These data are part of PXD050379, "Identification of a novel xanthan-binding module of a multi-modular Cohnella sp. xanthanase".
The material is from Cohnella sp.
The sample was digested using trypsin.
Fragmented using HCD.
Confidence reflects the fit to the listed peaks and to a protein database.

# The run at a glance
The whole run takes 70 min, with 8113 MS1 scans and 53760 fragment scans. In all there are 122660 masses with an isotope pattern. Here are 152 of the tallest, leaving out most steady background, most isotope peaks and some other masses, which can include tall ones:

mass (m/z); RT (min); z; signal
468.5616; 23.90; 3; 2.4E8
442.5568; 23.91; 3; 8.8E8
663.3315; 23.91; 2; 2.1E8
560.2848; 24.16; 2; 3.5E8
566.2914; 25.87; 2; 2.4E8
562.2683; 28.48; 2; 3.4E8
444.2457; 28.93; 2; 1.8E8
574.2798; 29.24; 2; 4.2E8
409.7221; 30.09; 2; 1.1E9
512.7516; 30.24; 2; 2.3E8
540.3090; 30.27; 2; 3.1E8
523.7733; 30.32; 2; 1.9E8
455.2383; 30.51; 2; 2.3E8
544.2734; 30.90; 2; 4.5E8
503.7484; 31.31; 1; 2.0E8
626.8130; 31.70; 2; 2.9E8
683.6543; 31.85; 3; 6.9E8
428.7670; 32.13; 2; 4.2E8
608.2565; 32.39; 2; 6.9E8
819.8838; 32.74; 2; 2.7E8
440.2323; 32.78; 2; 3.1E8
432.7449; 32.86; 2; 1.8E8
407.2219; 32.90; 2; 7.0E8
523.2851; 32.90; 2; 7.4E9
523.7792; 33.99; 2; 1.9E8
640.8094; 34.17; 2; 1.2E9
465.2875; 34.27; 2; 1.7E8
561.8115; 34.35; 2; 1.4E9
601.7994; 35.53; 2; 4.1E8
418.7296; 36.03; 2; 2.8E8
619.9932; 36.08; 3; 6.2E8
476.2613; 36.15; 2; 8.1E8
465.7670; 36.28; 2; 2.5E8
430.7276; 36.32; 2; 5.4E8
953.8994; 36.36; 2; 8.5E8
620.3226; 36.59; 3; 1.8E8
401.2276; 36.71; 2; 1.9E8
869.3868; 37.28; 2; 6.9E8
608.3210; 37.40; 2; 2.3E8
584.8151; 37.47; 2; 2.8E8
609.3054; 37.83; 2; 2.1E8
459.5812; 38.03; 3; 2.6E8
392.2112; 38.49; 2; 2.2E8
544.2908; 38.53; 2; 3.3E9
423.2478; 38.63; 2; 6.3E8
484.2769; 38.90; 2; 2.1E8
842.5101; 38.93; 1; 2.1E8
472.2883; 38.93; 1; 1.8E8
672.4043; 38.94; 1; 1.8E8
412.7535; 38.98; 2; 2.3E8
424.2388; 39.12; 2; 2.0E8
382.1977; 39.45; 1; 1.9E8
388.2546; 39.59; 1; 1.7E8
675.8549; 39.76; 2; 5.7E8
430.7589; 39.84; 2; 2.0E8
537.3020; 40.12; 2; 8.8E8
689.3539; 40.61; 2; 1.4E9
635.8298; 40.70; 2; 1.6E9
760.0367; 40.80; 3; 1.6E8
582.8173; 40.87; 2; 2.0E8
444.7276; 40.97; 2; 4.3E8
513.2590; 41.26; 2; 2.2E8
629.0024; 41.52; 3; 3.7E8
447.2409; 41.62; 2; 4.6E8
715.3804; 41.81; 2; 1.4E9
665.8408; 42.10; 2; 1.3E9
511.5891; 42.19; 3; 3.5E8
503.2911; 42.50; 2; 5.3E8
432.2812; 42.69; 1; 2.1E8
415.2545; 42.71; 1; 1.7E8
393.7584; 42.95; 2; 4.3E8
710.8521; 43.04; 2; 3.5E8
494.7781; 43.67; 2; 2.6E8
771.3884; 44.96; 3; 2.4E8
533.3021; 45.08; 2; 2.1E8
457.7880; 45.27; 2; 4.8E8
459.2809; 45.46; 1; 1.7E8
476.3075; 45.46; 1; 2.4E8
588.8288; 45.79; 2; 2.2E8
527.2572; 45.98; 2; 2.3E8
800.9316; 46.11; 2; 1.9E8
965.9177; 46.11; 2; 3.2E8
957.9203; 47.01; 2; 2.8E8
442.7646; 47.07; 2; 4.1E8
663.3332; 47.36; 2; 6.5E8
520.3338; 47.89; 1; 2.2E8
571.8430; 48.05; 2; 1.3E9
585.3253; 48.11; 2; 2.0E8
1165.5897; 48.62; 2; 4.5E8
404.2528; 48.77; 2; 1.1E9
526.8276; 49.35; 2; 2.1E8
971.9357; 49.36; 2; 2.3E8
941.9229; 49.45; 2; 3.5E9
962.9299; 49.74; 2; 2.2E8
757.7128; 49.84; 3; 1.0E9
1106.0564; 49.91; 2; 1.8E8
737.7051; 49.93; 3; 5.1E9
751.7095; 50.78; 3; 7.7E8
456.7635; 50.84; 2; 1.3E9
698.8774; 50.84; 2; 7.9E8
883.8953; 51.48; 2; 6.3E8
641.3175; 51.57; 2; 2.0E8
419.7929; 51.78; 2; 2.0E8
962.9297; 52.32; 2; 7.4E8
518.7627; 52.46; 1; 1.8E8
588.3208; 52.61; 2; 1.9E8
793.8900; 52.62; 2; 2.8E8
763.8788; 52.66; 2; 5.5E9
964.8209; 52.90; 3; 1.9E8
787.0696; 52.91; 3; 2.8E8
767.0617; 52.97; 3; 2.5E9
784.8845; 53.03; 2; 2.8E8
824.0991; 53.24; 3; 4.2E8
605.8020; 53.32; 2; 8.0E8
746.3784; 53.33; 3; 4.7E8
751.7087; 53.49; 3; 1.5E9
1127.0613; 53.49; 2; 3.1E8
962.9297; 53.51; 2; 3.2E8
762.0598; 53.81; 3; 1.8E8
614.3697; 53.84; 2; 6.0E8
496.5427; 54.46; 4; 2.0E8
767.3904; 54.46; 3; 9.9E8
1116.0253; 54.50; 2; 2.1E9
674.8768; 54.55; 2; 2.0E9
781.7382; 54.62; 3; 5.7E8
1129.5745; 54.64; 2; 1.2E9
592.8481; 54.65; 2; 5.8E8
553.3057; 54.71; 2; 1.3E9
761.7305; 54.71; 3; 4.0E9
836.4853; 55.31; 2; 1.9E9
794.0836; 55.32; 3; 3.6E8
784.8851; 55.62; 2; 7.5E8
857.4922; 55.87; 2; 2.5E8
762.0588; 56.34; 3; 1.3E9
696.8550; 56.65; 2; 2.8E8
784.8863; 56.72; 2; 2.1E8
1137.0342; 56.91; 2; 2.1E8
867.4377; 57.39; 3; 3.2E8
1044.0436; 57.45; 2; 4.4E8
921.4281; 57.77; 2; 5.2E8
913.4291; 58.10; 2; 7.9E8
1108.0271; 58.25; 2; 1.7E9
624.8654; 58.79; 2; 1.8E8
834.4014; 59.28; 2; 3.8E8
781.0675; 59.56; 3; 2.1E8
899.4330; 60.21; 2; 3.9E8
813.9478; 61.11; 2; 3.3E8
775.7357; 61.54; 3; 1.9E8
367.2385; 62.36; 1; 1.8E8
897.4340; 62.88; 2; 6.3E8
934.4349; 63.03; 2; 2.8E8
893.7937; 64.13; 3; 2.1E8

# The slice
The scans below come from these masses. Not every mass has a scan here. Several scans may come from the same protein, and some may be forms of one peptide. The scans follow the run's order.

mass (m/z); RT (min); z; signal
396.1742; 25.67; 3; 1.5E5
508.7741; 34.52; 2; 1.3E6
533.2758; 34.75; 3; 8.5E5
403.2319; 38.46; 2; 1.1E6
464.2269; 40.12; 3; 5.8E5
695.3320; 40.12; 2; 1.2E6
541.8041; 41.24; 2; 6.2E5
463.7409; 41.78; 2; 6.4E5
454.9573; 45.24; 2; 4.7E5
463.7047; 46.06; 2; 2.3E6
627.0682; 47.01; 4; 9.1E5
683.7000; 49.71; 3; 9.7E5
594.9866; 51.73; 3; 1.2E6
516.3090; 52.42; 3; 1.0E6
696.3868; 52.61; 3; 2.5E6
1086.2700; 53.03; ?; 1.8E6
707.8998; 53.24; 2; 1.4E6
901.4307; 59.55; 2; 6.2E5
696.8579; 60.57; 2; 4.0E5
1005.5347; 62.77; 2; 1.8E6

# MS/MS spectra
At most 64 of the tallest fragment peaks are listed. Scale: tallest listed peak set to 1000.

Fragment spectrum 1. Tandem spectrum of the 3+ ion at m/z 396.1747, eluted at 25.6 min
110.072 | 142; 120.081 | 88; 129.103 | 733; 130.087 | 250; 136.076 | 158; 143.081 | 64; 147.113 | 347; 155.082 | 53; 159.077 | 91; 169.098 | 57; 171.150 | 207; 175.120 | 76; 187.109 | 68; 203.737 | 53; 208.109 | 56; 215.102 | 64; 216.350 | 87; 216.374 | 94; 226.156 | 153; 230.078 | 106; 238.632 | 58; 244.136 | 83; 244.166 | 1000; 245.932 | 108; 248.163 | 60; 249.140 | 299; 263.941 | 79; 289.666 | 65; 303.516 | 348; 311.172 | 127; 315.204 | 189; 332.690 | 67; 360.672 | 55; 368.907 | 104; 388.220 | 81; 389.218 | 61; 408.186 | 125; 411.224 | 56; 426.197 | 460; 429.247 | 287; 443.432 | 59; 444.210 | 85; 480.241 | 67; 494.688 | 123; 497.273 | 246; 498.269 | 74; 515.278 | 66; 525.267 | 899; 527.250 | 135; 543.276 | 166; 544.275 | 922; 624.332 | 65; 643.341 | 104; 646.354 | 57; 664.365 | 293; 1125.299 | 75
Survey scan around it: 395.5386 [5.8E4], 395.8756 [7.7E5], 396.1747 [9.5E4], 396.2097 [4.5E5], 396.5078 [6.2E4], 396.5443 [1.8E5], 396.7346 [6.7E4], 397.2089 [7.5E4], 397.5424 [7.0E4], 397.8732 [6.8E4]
Labelled peaks: no assignments
Sequence: unidentified

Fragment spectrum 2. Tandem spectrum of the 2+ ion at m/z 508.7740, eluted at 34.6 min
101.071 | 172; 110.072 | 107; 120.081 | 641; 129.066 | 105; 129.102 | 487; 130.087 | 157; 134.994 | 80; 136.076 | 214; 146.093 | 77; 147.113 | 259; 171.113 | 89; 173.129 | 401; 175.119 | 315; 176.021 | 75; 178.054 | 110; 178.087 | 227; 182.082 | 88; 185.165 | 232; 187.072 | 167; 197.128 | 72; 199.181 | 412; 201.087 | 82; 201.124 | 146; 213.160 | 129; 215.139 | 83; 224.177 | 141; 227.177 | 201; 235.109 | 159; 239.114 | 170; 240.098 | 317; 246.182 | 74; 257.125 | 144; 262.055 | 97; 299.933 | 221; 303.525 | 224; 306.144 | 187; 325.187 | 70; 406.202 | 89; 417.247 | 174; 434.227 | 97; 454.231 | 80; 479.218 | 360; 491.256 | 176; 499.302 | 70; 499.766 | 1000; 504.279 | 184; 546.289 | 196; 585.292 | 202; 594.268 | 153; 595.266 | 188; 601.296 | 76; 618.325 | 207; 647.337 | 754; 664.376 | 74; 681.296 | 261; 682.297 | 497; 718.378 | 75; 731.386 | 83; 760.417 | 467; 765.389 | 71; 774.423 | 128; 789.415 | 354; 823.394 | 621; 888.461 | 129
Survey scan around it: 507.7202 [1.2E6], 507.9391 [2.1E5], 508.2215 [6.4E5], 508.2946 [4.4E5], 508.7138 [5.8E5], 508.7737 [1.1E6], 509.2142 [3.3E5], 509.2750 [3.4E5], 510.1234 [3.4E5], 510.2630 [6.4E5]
Labelled peaks: y1+ 175.119 | y3+ 417.247 | y4+ 546.289 | y5+ 647.337 | y6+ 760.417 | b2+ 257.125 | b2-H2O+ 239.114 | b2-NH3+ 240.098 | b4-NH3+ 454.231 | a1+ 101.071 | prec-H2O++ 499.766
Sequence: QQITELER
Probability correct: 0.99
Also possible: none in contention
From: Ribonuclease Y (rny, A0ABT6TII5, Cohnella hashimotonis)

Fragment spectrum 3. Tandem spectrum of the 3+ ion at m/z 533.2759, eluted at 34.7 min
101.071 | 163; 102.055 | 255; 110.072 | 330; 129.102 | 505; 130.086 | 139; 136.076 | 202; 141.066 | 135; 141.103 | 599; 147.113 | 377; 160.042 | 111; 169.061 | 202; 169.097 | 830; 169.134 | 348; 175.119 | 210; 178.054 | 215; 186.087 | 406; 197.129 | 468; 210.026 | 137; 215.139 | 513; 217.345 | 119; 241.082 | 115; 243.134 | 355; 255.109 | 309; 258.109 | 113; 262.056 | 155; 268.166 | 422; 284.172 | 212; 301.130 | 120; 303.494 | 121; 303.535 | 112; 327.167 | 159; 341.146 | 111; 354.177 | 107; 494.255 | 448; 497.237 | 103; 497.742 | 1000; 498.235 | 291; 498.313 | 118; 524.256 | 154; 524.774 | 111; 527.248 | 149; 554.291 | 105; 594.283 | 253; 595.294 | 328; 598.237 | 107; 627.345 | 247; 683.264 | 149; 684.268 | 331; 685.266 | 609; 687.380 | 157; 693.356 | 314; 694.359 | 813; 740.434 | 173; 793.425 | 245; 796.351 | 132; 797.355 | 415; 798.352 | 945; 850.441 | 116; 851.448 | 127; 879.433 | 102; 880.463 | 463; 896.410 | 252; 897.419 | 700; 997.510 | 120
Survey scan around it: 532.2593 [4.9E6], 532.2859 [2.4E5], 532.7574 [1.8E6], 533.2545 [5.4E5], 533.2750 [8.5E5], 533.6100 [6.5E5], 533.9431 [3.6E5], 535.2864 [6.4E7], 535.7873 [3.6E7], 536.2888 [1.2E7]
Labelled peaks: y1+ 147.113 | y2+ 284.172 | y5+ 627.345 | y6+ 740.434 | b2+ 243.134 | y1-H2O+ 129.102 | y1-NH3+ 130.086 | y9-H2O++ 554.291 | a2+ 215.139 | Q immonium 101.071 | E immonium 102.055 | H immonium 110.072
Sequence: IEETQEQIETLHK
Probability correct: 0.90
Also possible: none in contention
From: Ribonuclease Y (rny, A0ABT6TII5, Cohnella hashimotonis)

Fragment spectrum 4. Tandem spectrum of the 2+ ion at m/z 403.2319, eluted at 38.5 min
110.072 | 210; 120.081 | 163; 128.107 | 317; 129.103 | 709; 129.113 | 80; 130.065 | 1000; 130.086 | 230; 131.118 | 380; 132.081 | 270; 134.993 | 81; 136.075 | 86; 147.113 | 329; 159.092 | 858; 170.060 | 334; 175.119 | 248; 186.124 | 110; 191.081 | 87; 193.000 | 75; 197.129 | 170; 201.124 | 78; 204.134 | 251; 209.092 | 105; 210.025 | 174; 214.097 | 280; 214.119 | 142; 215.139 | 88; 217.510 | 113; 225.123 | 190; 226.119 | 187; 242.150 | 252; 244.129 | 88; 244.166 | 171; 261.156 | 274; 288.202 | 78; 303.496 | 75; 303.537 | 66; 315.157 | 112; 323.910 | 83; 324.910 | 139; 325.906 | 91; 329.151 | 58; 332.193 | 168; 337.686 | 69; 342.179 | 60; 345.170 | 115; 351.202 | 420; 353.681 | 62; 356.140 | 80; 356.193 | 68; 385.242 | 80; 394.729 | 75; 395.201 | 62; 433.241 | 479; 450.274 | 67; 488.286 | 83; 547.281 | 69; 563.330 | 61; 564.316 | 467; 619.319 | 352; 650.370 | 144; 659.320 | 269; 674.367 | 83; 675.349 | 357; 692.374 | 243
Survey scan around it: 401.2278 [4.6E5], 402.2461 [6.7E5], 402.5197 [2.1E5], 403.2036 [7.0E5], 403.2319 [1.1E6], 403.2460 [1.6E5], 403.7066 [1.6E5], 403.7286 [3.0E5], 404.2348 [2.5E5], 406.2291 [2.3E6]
Labelled peaks: y1+ 147.113 | y2+ 204.134 | y3+ 351.202 | y4+ 450.274 | y5+ 564.316 | y6+ 692.374 | b2+ 242.150 | b3+ 356.193 | y1-H2O+ 129.103 | y1-NH3+ 130.086 | y2-H2O+ 186.124 | y4-NH3+ 433.241 | y6-NH3+ 675.349 | b2-NH3+ 225.123 | internal-QNV 342.179 | F immonium 120.081
Sequence: LQNVFGK
Probability correct: 0.99
Also possible: none in contention
From: Signal recognition particle protein (ffh, A0ABT6THC9, Cohnella hashimotonis)

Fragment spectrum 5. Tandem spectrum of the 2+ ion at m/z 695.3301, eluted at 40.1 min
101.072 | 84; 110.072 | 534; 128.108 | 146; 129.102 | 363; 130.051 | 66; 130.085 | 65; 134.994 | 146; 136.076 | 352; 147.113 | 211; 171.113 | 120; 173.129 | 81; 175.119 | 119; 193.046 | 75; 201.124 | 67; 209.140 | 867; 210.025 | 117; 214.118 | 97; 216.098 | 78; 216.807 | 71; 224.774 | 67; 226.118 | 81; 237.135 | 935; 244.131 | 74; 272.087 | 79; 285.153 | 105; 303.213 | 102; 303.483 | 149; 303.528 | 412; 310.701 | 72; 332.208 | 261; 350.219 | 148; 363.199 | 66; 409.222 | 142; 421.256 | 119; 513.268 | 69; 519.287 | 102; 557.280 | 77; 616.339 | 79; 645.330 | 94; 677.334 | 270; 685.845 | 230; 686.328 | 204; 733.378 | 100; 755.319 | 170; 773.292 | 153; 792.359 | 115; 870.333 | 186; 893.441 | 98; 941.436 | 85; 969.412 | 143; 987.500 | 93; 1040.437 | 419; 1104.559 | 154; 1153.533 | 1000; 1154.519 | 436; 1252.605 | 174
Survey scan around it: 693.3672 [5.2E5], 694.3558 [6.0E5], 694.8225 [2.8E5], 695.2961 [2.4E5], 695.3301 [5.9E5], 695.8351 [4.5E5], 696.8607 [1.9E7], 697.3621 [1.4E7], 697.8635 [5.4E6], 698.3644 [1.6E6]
Labelled peaks: y1+ 175.119 | y3+ 409.222 | y6+ 755.319 | y7+ 870.333 | y8+ 969.412 | y9+ 1040.437 | y10+ 1153.533 | y11+ 1252.605 | b2+ 237.135 | b3+ 350.219 | b4+ 421.256 | b3-H2O+ 332.208 | a2+ 209.140 | prec-H2O++ 686.328 | internal-AV 171.113 | H immonium 110.072
Sequence: HVIAVDC(+57.02)ADFSR
Probability correct: 0.90
Also possible: none in contention
From: Bifunctional oligoribonuclease/PAP phosphatase NrnA (KB449_14415, A0ABT6TJZ1, Cohnella hashimotonis)

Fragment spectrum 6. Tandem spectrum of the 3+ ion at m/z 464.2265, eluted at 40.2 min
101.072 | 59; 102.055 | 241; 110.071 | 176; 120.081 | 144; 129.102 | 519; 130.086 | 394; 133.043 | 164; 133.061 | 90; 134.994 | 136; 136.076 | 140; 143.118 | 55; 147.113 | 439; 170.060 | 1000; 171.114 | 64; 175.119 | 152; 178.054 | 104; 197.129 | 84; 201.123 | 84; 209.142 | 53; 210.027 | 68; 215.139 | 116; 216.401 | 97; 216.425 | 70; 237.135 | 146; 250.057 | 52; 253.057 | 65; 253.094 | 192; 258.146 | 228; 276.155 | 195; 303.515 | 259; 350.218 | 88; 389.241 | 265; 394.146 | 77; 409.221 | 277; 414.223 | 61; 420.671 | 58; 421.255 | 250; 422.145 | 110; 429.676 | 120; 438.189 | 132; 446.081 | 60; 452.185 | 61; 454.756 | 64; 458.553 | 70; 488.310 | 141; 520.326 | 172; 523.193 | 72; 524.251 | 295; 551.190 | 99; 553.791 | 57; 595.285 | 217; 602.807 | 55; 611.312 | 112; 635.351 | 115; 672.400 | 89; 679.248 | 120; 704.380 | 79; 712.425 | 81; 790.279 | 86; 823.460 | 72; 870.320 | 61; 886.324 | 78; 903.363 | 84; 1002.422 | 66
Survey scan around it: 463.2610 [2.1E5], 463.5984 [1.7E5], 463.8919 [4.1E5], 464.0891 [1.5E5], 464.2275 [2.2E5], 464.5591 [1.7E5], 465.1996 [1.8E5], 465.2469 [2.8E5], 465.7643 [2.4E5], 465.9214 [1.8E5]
Labelled peaks: y1+ 175.119 | y3+ 409.221 | y4+ 524.251 | y5+ 595.285 | b2+ 237.135 | b3+ 350.218 | b4+ 421.255 | b5+ 520.326 | b6+ 635.351 | a2+ 209.142 | H immonium 110.071 | F immonium 120.081 | C(cam) immonium 133.043
Sequence: HVIAVDC(+57.02)ADFSR selected as M+1
Probability correct: 0.99
Also possible: none in contention
From: Bifunctional oligoribonuclease/PAP phosphatase NrnA (KB449_14415, A0ABT6TJZ1, Cohnella hashimotonis)

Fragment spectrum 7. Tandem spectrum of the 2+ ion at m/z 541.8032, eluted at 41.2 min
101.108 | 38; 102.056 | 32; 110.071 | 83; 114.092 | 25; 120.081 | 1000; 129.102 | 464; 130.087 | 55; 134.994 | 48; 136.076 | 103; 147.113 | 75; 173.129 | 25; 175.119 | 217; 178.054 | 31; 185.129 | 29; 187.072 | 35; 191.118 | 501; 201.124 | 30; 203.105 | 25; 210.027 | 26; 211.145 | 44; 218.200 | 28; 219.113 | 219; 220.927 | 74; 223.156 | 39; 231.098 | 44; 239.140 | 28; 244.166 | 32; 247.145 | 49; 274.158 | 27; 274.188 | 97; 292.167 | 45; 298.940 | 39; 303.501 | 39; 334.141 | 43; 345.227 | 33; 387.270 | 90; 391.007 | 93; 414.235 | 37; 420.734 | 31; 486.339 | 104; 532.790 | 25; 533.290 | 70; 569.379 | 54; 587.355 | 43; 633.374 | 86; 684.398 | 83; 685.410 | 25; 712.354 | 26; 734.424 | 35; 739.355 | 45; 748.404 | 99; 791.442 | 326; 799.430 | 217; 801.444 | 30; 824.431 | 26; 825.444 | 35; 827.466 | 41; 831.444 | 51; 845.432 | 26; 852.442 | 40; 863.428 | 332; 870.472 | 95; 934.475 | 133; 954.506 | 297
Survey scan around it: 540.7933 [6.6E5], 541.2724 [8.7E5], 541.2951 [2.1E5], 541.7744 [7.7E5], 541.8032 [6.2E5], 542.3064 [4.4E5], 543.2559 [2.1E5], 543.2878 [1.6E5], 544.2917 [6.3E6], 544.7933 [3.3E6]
Labelled peaks: y1+ 175.119 | y2+ 274.188 | y3+ 345.227 | y5+ 587.355 | y6+ 734.424 | y7+ 791.442 | y8+ 954.506 | b2+ 292.167 | b2-H2O+ 274.158 | a1+ 101.108 | prec-NH3++ 533.290 | E immonium 102.056 | F immonium 120.081 | Y immonium 136.076
Sequence: KYGFIEAVR
Probability correct: 0.99
Also possible: none in contention
From: Pyridoxal 5'-phosphate synthase subunit PdxT (pdxT, A0ABT6TS31, Cohnella hashimotonis)
Likely co-fragmented peptide: FADDM(+15.99)VIVR, charge 2, m/z 541.27; its peaks: b2+ 219.113 | b3+ 334.141 | y3+ 387.270 | y4+ 486.339 | y5+ 633.374 | y6+ 748.404 | y7+ 863.428 | y8+ 934.475

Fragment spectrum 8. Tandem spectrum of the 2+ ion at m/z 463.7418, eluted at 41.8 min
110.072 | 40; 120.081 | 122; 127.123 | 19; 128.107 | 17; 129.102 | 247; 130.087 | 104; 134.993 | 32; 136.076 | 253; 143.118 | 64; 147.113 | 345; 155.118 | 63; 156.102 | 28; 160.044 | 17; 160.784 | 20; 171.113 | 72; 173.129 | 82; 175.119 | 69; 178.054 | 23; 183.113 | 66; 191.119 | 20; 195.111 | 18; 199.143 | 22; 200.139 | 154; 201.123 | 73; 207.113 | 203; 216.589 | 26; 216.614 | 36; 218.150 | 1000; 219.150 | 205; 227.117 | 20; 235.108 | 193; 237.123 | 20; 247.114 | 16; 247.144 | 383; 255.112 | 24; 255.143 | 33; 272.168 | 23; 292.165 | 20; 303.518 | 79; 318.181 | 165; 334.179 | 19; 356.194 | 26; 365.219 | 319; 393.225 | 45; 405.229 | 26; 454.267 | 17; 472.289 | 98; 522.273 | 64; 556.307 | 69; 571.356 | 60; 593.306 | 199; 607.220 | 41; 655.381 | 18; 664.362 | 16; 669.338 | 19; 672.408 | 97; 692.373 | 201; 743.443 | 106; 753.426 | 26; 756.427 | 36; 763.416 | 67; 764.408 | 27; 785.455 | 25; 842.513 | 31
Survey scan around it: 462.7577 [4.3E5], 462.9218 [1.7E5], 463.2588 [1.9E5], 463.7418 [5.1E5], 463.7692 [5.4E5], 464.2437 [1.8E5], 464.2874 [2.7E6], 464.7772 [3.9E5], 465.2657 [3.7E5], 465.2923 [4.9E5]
Labelled peaks: y1+ 175.119 | y3+ 393.225 | y4+ 522.273 | y5+ 593.306 | y6+ 692.373 | y7+ 763.416 | b2+ 235.108 | b3+ 334.179 | a2+ 207.113 | F immonium 120.081 | Y immonium 136.076
Sequence: YAVAEAFR
Probability correct: 0.99
Also possible: none in contention
From: YhcN/YlaJ family sporulation lipoprotein (KB449_16500, A0ABT6TIB3, Cohnella hashimotonis)

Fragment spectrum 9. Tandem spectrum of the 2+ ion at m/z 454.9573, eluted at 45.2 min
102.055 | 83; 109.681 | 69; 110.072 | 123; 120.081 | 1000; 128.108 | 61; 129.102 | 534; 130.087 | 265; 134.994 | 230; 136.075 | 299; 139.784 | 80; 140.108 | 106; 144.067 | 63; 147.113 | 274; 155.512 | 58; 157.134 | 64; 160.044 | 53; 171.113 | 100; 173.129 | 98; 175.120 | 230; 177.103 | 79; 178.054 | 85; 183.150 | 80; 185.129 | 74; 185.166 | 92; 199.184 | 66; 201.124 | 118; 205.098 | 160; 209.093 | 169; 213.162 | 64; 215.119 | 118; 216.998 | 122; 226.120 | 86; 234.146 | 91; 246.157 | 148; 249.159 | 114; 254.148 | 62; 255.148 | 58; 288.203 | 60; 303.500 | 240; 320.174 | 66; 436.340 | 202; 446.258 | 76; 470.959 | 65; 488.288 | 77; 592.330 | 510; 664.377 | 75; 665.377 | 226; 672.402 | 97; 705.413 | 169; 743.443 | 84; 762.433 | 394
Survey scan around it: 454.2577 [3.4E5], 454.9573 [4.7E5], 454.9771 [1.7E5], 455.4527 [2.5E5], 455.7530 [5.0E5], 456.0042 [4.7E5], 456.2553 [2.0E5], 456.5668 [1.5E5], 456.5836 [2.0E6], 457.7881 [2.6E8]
Labelled peaks: no assignments
Sequence: unknown

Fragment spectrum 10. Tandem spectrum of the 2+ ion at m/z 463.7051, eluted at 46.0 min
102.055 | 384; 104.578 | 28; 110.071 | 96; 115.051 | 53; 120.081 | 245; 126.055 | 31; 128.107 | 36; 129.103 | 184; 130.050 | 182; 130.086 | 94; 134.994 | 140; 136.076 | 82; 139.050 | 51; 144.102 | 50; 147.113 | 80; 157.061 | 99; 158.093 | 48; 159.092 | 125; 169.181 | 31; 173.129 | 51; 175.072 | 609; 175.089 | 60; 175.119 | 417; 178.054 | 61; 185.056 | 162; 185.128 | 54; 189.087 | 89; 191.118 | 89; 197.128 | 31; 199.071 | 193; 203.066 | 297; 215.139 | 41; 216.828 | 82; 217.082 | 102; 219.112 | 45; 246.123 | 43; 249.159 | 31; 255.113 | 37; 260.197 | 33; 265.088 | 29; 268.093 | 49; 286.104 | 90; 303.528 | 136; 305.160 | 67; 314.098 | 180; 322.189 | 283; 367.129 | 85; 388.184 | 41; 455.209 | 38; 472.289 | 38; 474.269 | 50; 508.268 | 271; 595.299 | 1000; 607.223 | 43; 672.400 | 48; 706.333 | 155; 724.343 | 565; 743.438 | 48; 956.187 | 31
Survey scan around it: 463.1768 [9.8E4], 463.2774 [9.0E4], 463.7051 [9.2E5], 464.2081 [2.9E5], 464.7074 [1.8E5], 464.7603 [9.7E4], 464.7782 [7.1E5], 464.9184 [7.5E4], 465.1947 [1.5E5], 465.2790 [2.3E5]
Labelled peaks: y1+ 175.119 | y2+ 322.189 | y3+ 508.268 | y4+ 595.299 | y5+ 724.343 | b2+ 203.066 | y1-NH3+ 158.093 | y2-NH3+ 305.160 | y5-H2O+ 706.333 | b2-H2O+ 185.056 | b3-H2O+ 314.098 | a2+ 175.072 | internal-ES-CO 189.087 | internal-ES-H2O 199.071 | internal-ES 217.082 | E immonium 102.055 | F immonium 120.081 | W immonium 159.092
Sequence: SDESWFR
Probability correct: 0.99
Also possible: none in contention
From: Multiple sugar transport system substrate-binding protein (DFP98_10334, A0A3D9KIB8, Cohnella phaseoli)

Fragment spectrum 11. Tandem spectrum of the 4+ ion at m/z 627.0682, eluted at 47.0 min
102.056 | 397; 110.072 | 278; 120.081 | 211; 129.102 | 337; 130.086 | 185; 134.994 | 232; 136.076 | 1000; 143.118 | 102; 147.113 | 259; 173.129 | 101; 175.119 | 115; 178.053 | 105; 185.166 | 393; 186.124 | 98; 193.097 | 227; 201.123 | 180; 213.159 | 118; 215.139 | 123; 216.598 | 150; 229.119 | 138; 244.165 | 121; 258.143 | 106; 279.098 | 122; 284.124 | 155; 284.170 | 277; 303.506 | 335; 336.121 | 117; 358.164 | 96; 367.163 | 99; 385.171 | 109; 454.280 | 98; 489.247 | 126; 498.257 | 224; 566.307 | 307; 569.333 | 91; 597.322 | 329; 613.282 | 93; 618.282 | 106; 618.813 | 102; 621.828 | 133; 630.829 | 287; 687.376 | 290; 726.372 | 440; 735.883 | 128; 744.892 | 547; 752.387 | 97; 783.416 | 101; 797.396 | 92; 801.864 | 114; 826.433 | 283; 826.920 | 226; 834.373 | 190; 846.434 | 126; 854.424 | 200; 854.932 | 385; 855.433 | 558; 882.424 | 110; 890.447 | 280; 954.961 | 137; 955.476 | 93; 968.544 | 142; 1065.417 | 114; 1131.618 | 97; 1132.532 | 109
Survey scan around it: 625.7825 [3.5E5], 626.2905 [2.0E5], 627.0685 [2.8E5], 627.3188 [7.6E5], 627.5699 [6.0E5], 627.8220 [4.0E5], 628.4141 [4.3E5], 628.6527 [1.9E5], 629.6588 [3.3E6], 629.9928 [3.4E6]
Labelled peaks: y1+ 147.113 | y2+ 284.170 | y4+ 454.280 | y9+ 968.544 | y10+ 1131.618 | y10++ 566.307 | y11++ 630.829 | y12++ 687.376 | y13++ 744.892 | y14++ 826.433 | y15++ 854.932 | y16++ 890.447 | y17++ 954.961 | b5+ 498.257 | b6+ 597.322 | b7+ 726.372 | b8+ 797.396 | b9+ 854.424 | b11+ 1132.532 | y1-H2O+ 129.102 | y1-NH3+ 130.086 | y11-H2O++ 621.828 | y13-H2O++ 735.883 | a6+ 569.333 | internal-TV-CO 173.129 | internal-GK 186.124 | internal-TV 201.123 | internal-TL 215.139 | internal-VE 229.119 | internal-YD 279.098 | internal-PGE 284.124 | internal-GYD 336.121 | internal-PGET 385.171 | internal-PGETVE 613.282 | E immonium 102.056 | H immonium 110.072 | Y immonium 136.076 | y15++ isotope 855.433
Sequence: LPGETVEAGYDLEYGKDTLAVHK
Probability correct: 0.98
Also possible: none in contention
From: Adenine phosphoribosyltransferase (apt, A0ABT6TDK1, Cohnella hashimotonis)

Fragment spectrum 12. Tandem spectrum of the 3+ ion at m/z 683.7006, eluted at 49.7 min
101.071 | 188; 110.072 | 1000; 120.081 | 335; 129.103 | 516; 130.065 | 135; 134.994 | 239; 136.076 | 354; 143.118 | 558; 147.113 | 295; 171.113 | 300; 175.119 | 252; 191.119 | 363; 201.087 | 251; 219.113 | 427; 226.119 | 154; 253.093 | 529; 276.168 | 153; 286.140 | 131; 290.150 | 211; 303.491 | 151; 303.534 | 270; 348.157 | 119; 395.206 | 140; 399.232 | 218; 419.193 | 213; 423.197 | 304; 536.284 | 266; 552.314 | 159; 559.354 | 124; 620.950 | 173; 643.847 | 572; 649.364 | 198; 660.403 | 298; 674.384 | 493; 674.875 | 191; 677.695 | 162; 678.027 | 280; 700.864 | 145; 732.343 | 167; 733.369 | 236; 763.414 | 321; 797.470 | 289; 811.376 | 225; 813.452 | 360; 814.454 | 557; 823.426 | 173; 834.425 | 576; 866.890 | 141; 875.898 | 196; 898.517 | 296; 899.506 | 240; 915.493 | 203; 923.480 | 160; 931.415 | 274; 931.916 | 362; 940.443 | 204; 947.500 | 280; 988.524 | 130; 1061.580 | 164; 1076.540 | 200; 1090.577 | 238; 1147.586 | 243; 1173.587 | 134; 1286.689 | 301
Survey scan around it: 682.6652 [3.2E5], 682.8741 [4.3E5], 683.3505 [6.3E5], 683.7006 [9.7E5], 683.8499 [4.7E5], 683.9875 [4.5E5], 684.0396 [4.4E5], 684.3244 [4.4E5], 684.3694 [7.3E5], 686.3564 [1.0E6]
Labelled peaks: y1+ 175.119 | y5+ 559.354 | y6+ 660.403 | y7+ 797.470 | y7++ 399.232 | y8+ 898.517 | y9+ 1061.580 | y12+ 1286.689 | y12++ 643.847 | y13++ 700.864 | b2+ 253.093 | b4+ 423.197 | b5+ 536.284 | b6+ 649.364 | b7+ 763.414 | b10+ 988.524 | y18-H2O++ 947.500 | a4+ 395.206 | prec-H2O+++ 677.695 | prec-NH3+++ 678.027 | internal-PGA 226.119 | internal-DGI 286.140 | H immonium 110.072 | Y immonium 136.076
Sequence: HDGILINPGAYTHTSIALR
Probability correct: 0.99
Also possible: none in contention
From: 3-dehydroquinate dehydratase (aroQ, A0ABT6TES4, Cohnella hashimotonis)

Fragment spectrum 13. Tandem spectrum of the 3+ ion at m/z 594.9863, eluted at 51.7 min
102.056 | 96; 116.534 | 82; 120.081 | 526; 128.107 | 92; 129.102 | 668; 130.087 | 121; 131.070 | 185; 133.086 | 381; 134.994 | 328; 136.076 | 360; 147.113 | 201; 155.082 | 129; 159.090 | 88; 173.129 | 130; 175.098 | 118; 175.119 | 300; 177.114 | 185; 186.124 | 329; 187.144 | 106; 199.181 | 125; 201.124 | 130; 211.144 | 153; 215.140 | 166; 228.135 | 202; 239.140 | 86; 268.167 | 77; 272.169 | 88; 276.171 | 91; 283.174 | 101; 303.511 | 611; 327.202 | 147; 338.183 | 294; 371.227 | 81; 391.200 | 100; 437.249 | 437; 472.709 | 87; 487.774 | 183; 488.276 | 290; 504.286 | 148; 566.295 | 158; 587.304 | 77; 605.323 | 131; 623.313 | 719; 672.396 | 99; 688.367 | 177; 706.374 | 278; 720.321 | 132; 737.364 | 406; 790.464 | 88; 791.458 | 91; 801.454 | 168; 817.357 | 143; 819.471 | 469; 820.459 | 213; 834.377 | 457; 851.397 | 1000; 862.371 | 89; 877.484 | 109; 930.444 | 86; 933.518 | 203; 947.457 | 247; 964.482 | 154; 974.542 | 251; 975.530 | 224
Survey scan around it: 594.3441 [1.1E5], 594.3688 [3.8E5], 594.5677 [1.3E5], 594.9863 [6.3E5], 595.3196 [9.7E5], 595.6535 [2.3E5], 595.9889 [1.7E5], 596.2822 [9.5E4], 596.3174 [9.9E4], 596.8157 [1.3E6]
Labelled peaks: y1+ 175.119 | y2+ 338.183 | y3+ 437.249 | y4+ 566.295 | y5+ 623.313 | y6+ 737.364 | y7+ 851.397 | y8+ 964.482 | b2+ 276.171 | b3+ 391.200 | b4+ 504.286 | b5+ 605.323 | b6+ 706.374 | b7+ 819.471 | y6-NH3+ 720.321 | y7-NH3+ 834.377 | y8-NH3+ 947.457 | b6-H2O+ 688.367 | b7-H2O+ 801.454 | internal-IT-CO 187.144 | internal-IT 215.140 | internal-LN 228.135 | E immonium 102.056 | F immonium 120.081 | Y immonium 136.076
Sequence: FKDITTLLNNGEVYR
Probability correct: 0.99
Also possible: none in contention
From: Adenine phosphoribosyltransferase (apt, A0ABT6TDK1, Cohnella hashimotonis)

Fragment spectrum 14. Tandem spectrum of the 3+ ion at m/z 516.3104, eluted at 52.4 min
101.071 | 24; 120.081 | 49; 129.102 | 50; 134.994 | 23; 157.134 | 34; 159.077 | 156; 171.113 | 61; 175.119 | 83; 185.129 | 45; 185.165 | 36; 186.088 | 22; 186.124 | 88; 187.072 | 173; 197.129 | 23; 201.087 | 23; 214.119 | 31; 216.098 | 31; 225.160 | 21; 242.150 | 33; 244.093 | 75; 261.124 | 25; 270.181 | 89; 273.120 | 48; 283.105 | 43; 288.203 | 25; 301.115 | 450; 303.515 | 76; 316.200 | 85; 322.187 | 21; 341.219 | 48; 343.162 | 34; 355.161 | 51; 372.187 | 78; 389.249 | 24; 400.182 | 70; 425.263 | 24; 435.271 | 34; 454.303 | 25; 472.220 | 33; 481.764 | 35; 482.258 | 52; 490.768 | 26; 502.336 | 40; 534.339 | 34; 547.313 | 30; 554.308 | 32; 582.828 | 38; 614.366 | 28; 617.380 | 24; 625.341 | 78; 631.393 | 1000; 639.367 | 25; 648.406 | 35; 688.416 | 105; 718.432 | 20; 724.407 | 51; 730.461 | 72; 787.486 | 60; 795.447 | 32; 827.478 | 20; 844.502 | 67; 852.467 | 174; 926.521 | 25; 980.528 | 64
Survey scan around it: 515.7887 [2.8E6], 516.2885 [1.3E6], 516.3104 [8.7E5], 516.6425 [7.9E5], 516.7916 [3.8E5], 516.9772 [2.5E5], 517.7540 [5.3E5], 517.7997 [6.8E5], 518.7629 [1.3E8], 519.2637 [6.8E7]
Labelled peaks: y1+ 175.119 | y2+ 288.203 | y3+ 425.263 | y4+ 554.308 | y5+ 625.341 | y6+ 724.407 | y7+ 795.447 | y8+ 852.467 | y9+ 980.528 | y9++ 490.768 | y10++ 547.313 | y11++ 582.828 | y12++ 639.367 | b2+ 171.113 | b3+ 270.181 | b5+ 454.303 | y9-H2O++ 481.764 | y9-NH3++ 482.258 | internal-AVA 242.150 | internal-GVLA 341.219 | Q immonium 101.071
Sequence: IGVLALQGAVAEHIR
Probability correct: 0.99
Also possible: none in contention
From: Pyridoxal 5'-phosphate synthase subunit PdxT (pdxT, A0ABT6TS31, Cohnella hashimotonis)

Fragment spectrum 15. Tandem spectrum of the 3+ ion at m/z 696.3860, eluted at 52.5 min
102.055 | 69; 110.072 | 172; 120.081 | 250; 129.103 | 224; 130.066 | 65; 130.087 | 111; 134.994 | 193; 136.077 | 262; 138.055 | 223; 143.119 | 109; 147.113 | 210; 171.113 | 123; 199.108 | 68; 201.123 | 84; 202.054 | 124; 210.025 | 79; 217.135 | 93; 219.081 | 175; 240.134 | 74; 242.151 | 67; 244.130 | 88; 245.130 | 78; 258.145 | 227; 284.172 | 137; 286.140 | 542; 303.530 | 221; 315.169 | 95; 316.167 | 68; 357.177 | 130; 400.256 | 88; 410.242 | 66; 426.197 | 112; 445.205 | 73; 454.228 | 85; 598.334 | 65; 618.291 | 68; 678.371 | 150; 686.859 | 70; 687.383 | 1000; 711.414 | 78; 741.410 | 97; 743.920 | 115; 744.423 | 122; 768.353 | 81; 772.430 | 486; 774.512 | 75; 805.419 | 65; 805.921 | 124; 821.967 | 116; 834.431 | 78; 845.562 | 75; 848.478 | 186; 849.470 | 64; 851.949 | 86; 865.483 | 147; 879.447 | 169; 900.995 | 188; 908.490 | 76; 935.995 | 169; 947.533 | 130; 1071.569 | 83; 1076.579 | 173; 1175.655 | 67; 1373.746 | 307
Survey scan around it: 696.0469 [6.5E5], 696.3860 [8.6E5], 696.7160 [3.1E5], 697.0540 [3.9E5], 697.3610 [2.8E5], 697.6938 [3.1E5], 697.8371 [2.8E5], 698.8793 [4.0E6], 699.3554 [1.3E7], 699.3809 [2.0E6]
Labelled peaks: y1+ 147.113 | y2+ 284.172 | y5+ 598.334 | y6+ 711.414 | y7+ 848.478 | y8+ 947.533 | y9+ 1076.579 | y10+ 1175.655 | b3+ 286.140 | b4+ 357.177 | b14+ 1373.746 | b14++ 687.383 | b15++ 743.920 | b18++ 900.995 | y1-H2O+ 129.103 | y1-NH3+ 130.087 | b5-H2O+ 426.197 | b14-H2O++ 678.371 | a3+ 258.145 | internal-GI-CO 143.119 | internal-GI 171.113 | internal-LS 201.123 | internal-GIA 242.151 | internal-SVG 244.130 | internal-LSN 315.169 | E immonium 102.055 | H immonium 110.072 | b15++ isotope 744.423
Sequence: DGIASVGLPVVEVHLSNIHK selected as M+3
Probability correct: 0.90
Also possible: none in contention
From: 3-dehydroquinate dehydratase (aroQ, A0ABT6TES4, Cohnella hashimotonis)

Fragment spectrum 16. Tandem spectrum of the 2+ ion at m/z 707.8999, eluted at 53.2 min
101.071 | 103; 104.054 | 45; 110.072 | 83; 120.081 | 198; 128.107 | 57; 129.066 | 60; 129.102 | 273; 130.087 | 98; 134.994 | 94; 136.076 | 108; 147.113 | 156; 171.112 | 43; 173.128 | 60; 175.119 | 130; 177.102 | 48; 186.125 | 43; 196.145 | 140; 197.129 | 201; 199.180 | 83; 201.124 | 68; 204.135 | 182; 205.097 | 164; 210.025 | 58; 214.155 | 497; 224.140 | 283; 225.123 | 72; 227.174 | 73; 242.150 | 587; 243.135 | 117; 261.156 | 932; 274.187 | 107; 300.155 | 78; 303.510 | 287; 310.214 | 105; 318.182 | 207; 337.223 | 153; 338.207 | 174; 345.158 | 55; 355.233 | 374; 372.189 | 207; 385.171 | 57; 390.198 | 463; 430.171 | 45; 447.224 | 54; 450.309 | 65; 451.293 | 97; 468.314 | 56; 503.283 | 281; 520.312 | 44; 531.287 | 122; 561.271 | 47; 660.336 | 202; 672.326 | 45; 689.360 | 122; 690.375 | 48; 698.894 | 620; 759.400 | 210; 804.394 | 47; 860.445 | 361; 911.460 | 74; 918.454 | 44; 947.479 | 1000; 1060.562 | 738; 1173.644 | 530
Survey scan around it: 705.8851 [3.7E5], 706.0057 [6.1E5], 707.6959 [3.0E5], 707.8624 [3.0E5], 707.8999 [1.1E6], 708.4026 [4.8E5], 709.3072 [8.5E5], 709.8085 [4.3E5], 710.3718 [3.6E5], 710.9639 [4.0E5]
Labelled peaks: y1+ 175.119 | y2+ 274.187 | y4+ 531.287 | y5+ 660.336 | y6+ 759.400 | y7+ 860.445 | y8+ 947.479 | y9+ 1060.562 | y10+ 1173.644 | b2+ 242.150 | b3+ 355.233 | b4+ 468.314 | b2-H2O+ 224.140 | b2-NH3+ 225.123 | b3-H2O+ 337.223 | b3-NH3+ 338.207 | b4-H2O+ 450.309 | b4-NH3+ 451.293 | a1+ 101.071 | a2+ 214.155 | prec-H2O++ 698.894 | internal-LS-CO 173.128 | internal-LI-CO 199.180 | internal-LS 201.124 | internal-LI 227.174
Sequence: QLILSTVEQEVR
Probability correct: 0.99
Also possible: none in contention
From: Ribonuclease Y (rny, A0ABT6TII5, Cohnella hashimotonis)

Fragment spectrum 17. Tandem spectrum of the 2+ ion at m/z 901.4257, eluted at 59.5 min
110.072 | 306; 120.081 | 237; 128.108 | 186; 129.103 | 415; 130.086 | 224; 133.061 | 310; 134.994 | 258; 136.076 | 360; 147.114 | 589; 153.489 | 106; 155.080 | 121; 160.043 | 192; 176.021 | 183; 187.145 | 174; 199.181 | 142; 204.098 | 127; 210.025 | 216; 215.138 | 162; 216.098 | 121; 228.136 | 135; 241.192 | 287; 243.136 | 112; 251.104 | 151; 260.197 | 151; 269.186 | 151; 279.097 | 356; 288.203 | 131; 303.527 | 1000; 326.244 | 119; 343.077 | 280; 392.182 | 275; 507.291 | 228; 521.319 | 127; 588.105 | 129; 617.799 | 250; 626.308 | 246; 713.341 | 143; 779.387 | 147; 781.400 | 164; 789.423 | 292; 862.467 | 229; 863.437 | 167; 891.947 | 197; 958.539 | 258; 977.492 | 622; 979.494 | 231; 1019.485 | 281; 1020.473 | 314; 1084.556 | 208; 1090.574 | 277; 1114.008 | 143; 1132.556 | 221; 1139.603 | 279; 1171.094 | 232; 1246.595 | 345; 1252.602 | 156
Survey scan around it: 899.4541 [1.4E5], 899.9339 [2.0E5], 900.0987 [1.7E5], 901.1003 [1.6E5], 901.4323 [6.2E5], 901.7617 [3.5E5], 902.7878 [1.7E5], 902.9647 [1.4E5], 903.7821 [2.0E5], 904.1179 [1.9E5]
Labelled peaks: y2+ 288.203 | y6+ 789.423 | y8+ 1019.485 | y9+ 1132.556 | y10+ 1246.595 | b2+ 279.097 | b3+ 392.182 | a2+ 251.104 | F immonium 120.081 | Y immonium 136.076
Sequence: DYLYNIDDPEQFLR selected as M+1
Probability correct: 0.98
Also possible: none in contention
From: Protein HflK (hflK, A0ABT6TRF5, Cohnella hashimotonis)

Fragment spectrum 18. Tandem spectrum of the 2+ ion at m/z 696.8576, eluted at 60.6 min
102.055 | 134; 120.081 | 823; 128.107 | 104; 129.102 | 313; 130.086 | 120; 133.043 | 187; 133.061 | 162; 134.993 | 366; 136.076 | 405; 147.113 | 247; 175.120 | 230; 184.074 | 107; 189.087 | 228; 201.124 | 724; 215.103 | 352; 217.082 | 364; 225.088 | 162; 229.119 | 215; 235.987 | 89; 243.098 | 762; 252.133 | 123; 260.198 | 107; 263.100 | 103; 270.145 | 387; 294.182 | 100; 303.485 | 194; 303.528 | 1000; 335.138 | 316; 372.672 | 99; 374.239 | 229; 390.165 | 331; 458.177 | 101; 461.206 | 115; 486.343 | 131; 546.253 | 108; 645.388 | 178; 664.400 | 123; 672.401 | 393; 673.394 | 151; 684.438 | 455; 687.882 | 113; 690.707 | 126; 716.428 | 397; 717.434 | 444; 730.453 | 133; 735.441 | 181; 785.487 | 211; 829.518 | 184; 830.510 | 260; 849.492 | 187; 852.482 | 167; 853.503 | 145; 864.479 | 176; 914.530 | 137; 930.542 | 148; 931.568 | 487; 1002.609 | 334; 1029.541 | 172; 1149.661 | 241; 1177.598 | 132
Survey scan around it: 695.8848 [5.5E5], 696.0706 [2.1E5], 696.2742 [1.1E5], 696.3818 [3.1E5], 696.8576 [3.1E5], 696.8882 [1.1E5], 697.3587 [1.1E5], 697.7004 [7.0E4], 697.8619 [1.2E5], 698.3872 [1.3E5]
Labelled peaks: y1+ 175.120 | y4+ 486.343 | y6+ 672.401 | y7+ 785.487 | y8+ 914.530 | y9+ 1029.541 | b2+ 217.082 | a2+ 189.087 | E immonium 102.055 | F immonium 120.081
Sequence: SEFDEIADVLVR
Probability correct: 0.99
Also possible: none in contention
From: Helix-turn-helix domain-containing protein (KB449_16855, A0ABT6TII0, Cohnella hashimotonis)

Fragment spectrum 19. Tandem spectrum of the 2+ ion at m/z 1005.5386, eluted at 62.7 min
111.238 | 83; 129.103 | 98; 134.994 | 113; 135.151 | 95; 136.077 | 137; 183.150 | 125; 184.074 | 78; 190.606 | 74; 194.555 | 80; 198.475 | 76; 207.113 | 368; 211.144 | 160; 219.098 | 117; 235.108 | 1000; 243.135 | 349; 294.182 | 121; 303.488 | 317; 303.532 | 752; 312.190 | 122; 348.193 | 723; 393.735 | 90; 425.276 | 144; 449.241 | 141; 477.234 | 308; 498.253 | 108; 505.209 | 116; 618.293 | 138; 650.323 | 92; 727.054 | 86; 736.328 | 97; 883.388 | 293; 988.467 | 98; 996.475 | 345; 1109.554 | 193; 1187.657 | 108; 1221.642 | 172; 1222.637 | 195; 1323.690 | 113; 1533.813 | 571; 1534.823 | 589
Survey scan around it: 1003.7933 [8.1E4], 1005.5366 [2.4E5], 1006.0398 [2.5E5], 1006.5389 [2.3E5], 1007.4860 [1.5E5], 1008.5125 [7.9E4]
Labelled peaks: y2+ 219.098 | y9+ 883.388 | y10+ 996.475 | y11+ 1109.554 | y12+ 1222.637 | y13+ 1323.690 | y15+ 1533.813 | b2+ 235.108 | b3+ 348.193 | b4+ 477.234 | a2+ 207.113 | a4+ 449.241 | internal-PI-CO 183.150 | internal-PI 211.144 | internal-LE 243.135 | internal-PIT-H2O 294.182 | internal-PIT 312.190 | internal-PITL 425.276 | Y immonium 136.077 | y15+ isotope 1534.823
Sequence: AYLEPITLIIGQHDVGAAE
Probability correct: 0.90
Also possible: none in contention
From: ATPase (KB449_31580, A0ABT6TUQ5, Cohnella hashimotonis)

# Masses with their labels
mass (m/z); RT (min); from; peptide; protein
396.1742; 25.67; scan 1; unassigned; -
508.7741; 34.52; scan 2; QQITELER; rny
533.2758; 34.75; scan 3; IEETQEQIETLHK; rny
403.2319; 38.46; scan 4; LQNVFGK; ffh
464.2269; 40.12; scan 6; HVIAVDC(+57.02)ADFSR selected as M+1; Bifunctional oligoribonuclease/PAP phosphatase NrnA (A0ABT6TJZ1)
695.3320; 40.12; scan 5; HVIAVDC(+57.02)ADFSR; Bifunctional oligoribonuclease/PAP phosphatase NrnA (A0ABT6TJZ1)
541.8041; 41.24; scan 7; KYGFIEAVR; pdxT
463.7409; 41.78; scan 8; YAVAEAFR; YhcN/YlaJ family sporulation lipoprotein (A0ABT6TIB3)
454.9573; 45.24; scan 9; unassigned; -
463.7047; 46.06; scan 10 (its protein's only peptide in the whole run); SDESWFR; Multiple sugar transport system substrate-binding protein (A0A3D9KIB8) (rests on one peptide)
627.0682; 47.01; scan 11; LPGETVEAGYDLEYGKDTLAVHK; apt
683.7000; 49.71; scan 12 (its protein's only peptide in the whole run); HDGILINPGAYTHTSIALR; aroQ (rests on one peptide)
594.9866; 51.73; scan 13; FKDITTLLNNGEVYR; apt
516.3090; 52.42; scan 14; IGVLALQGAVAEHIR; pdxT
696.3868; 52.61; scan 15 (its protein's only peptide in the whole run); DGIASVGLPVVEVHLSNIHK selected as M+3; aroQ (rests on one peptide)
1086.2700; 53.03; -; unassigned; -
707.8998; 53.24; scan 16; QLILSTVEQEVR; rny
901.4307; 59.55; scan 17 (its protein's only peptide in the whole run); DYLYNIDDPEQFLR selected as M+1; hflK (rests on one peptide)
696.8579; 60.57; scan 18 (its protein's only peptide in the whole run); SEFDEIADVLVR; Helix-turn-helix domain-containing protein (A0ABT6TII0) (rests on one peptide)
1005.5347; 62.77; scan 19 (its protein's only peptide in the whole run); AYLEPITLIIGQHDVGAAE; ATPase (A0ABT6TUQ5) (rests on one peptide)

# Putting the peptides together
- Scans 2, 3 and 16: 3 peptides of Ribonuclease Y (rny, A0ABT6TII5, Cohnella hashimotonis). These scans cover residues 119-139 and 150-161 of its 513 residues.
- Scans 7 and 14: 2 peptides of Pyridoxal 5'-phosphate synthase subunit PdxT (pdxT, A0ABT6TS31, Cohnella hashimotonis). These scans cover residues 3-17 and 57-65 of its 193 residues.
- Scans 11 and 13: 2 peptides of Adenine phosphoribosyltransferase (apt, A0ABT6TDK1, Cohnella hashimotonis). These scans cover residues 20-34 and 83-105 of its 170 residues.
- Scans 12 and 15: 2 peptides of 3-dehydroquinate dehydratase (aroQ, A0ABT6TES4, Cohnella hashimotonis). These scans cover residues 68-106 of its 144 residues.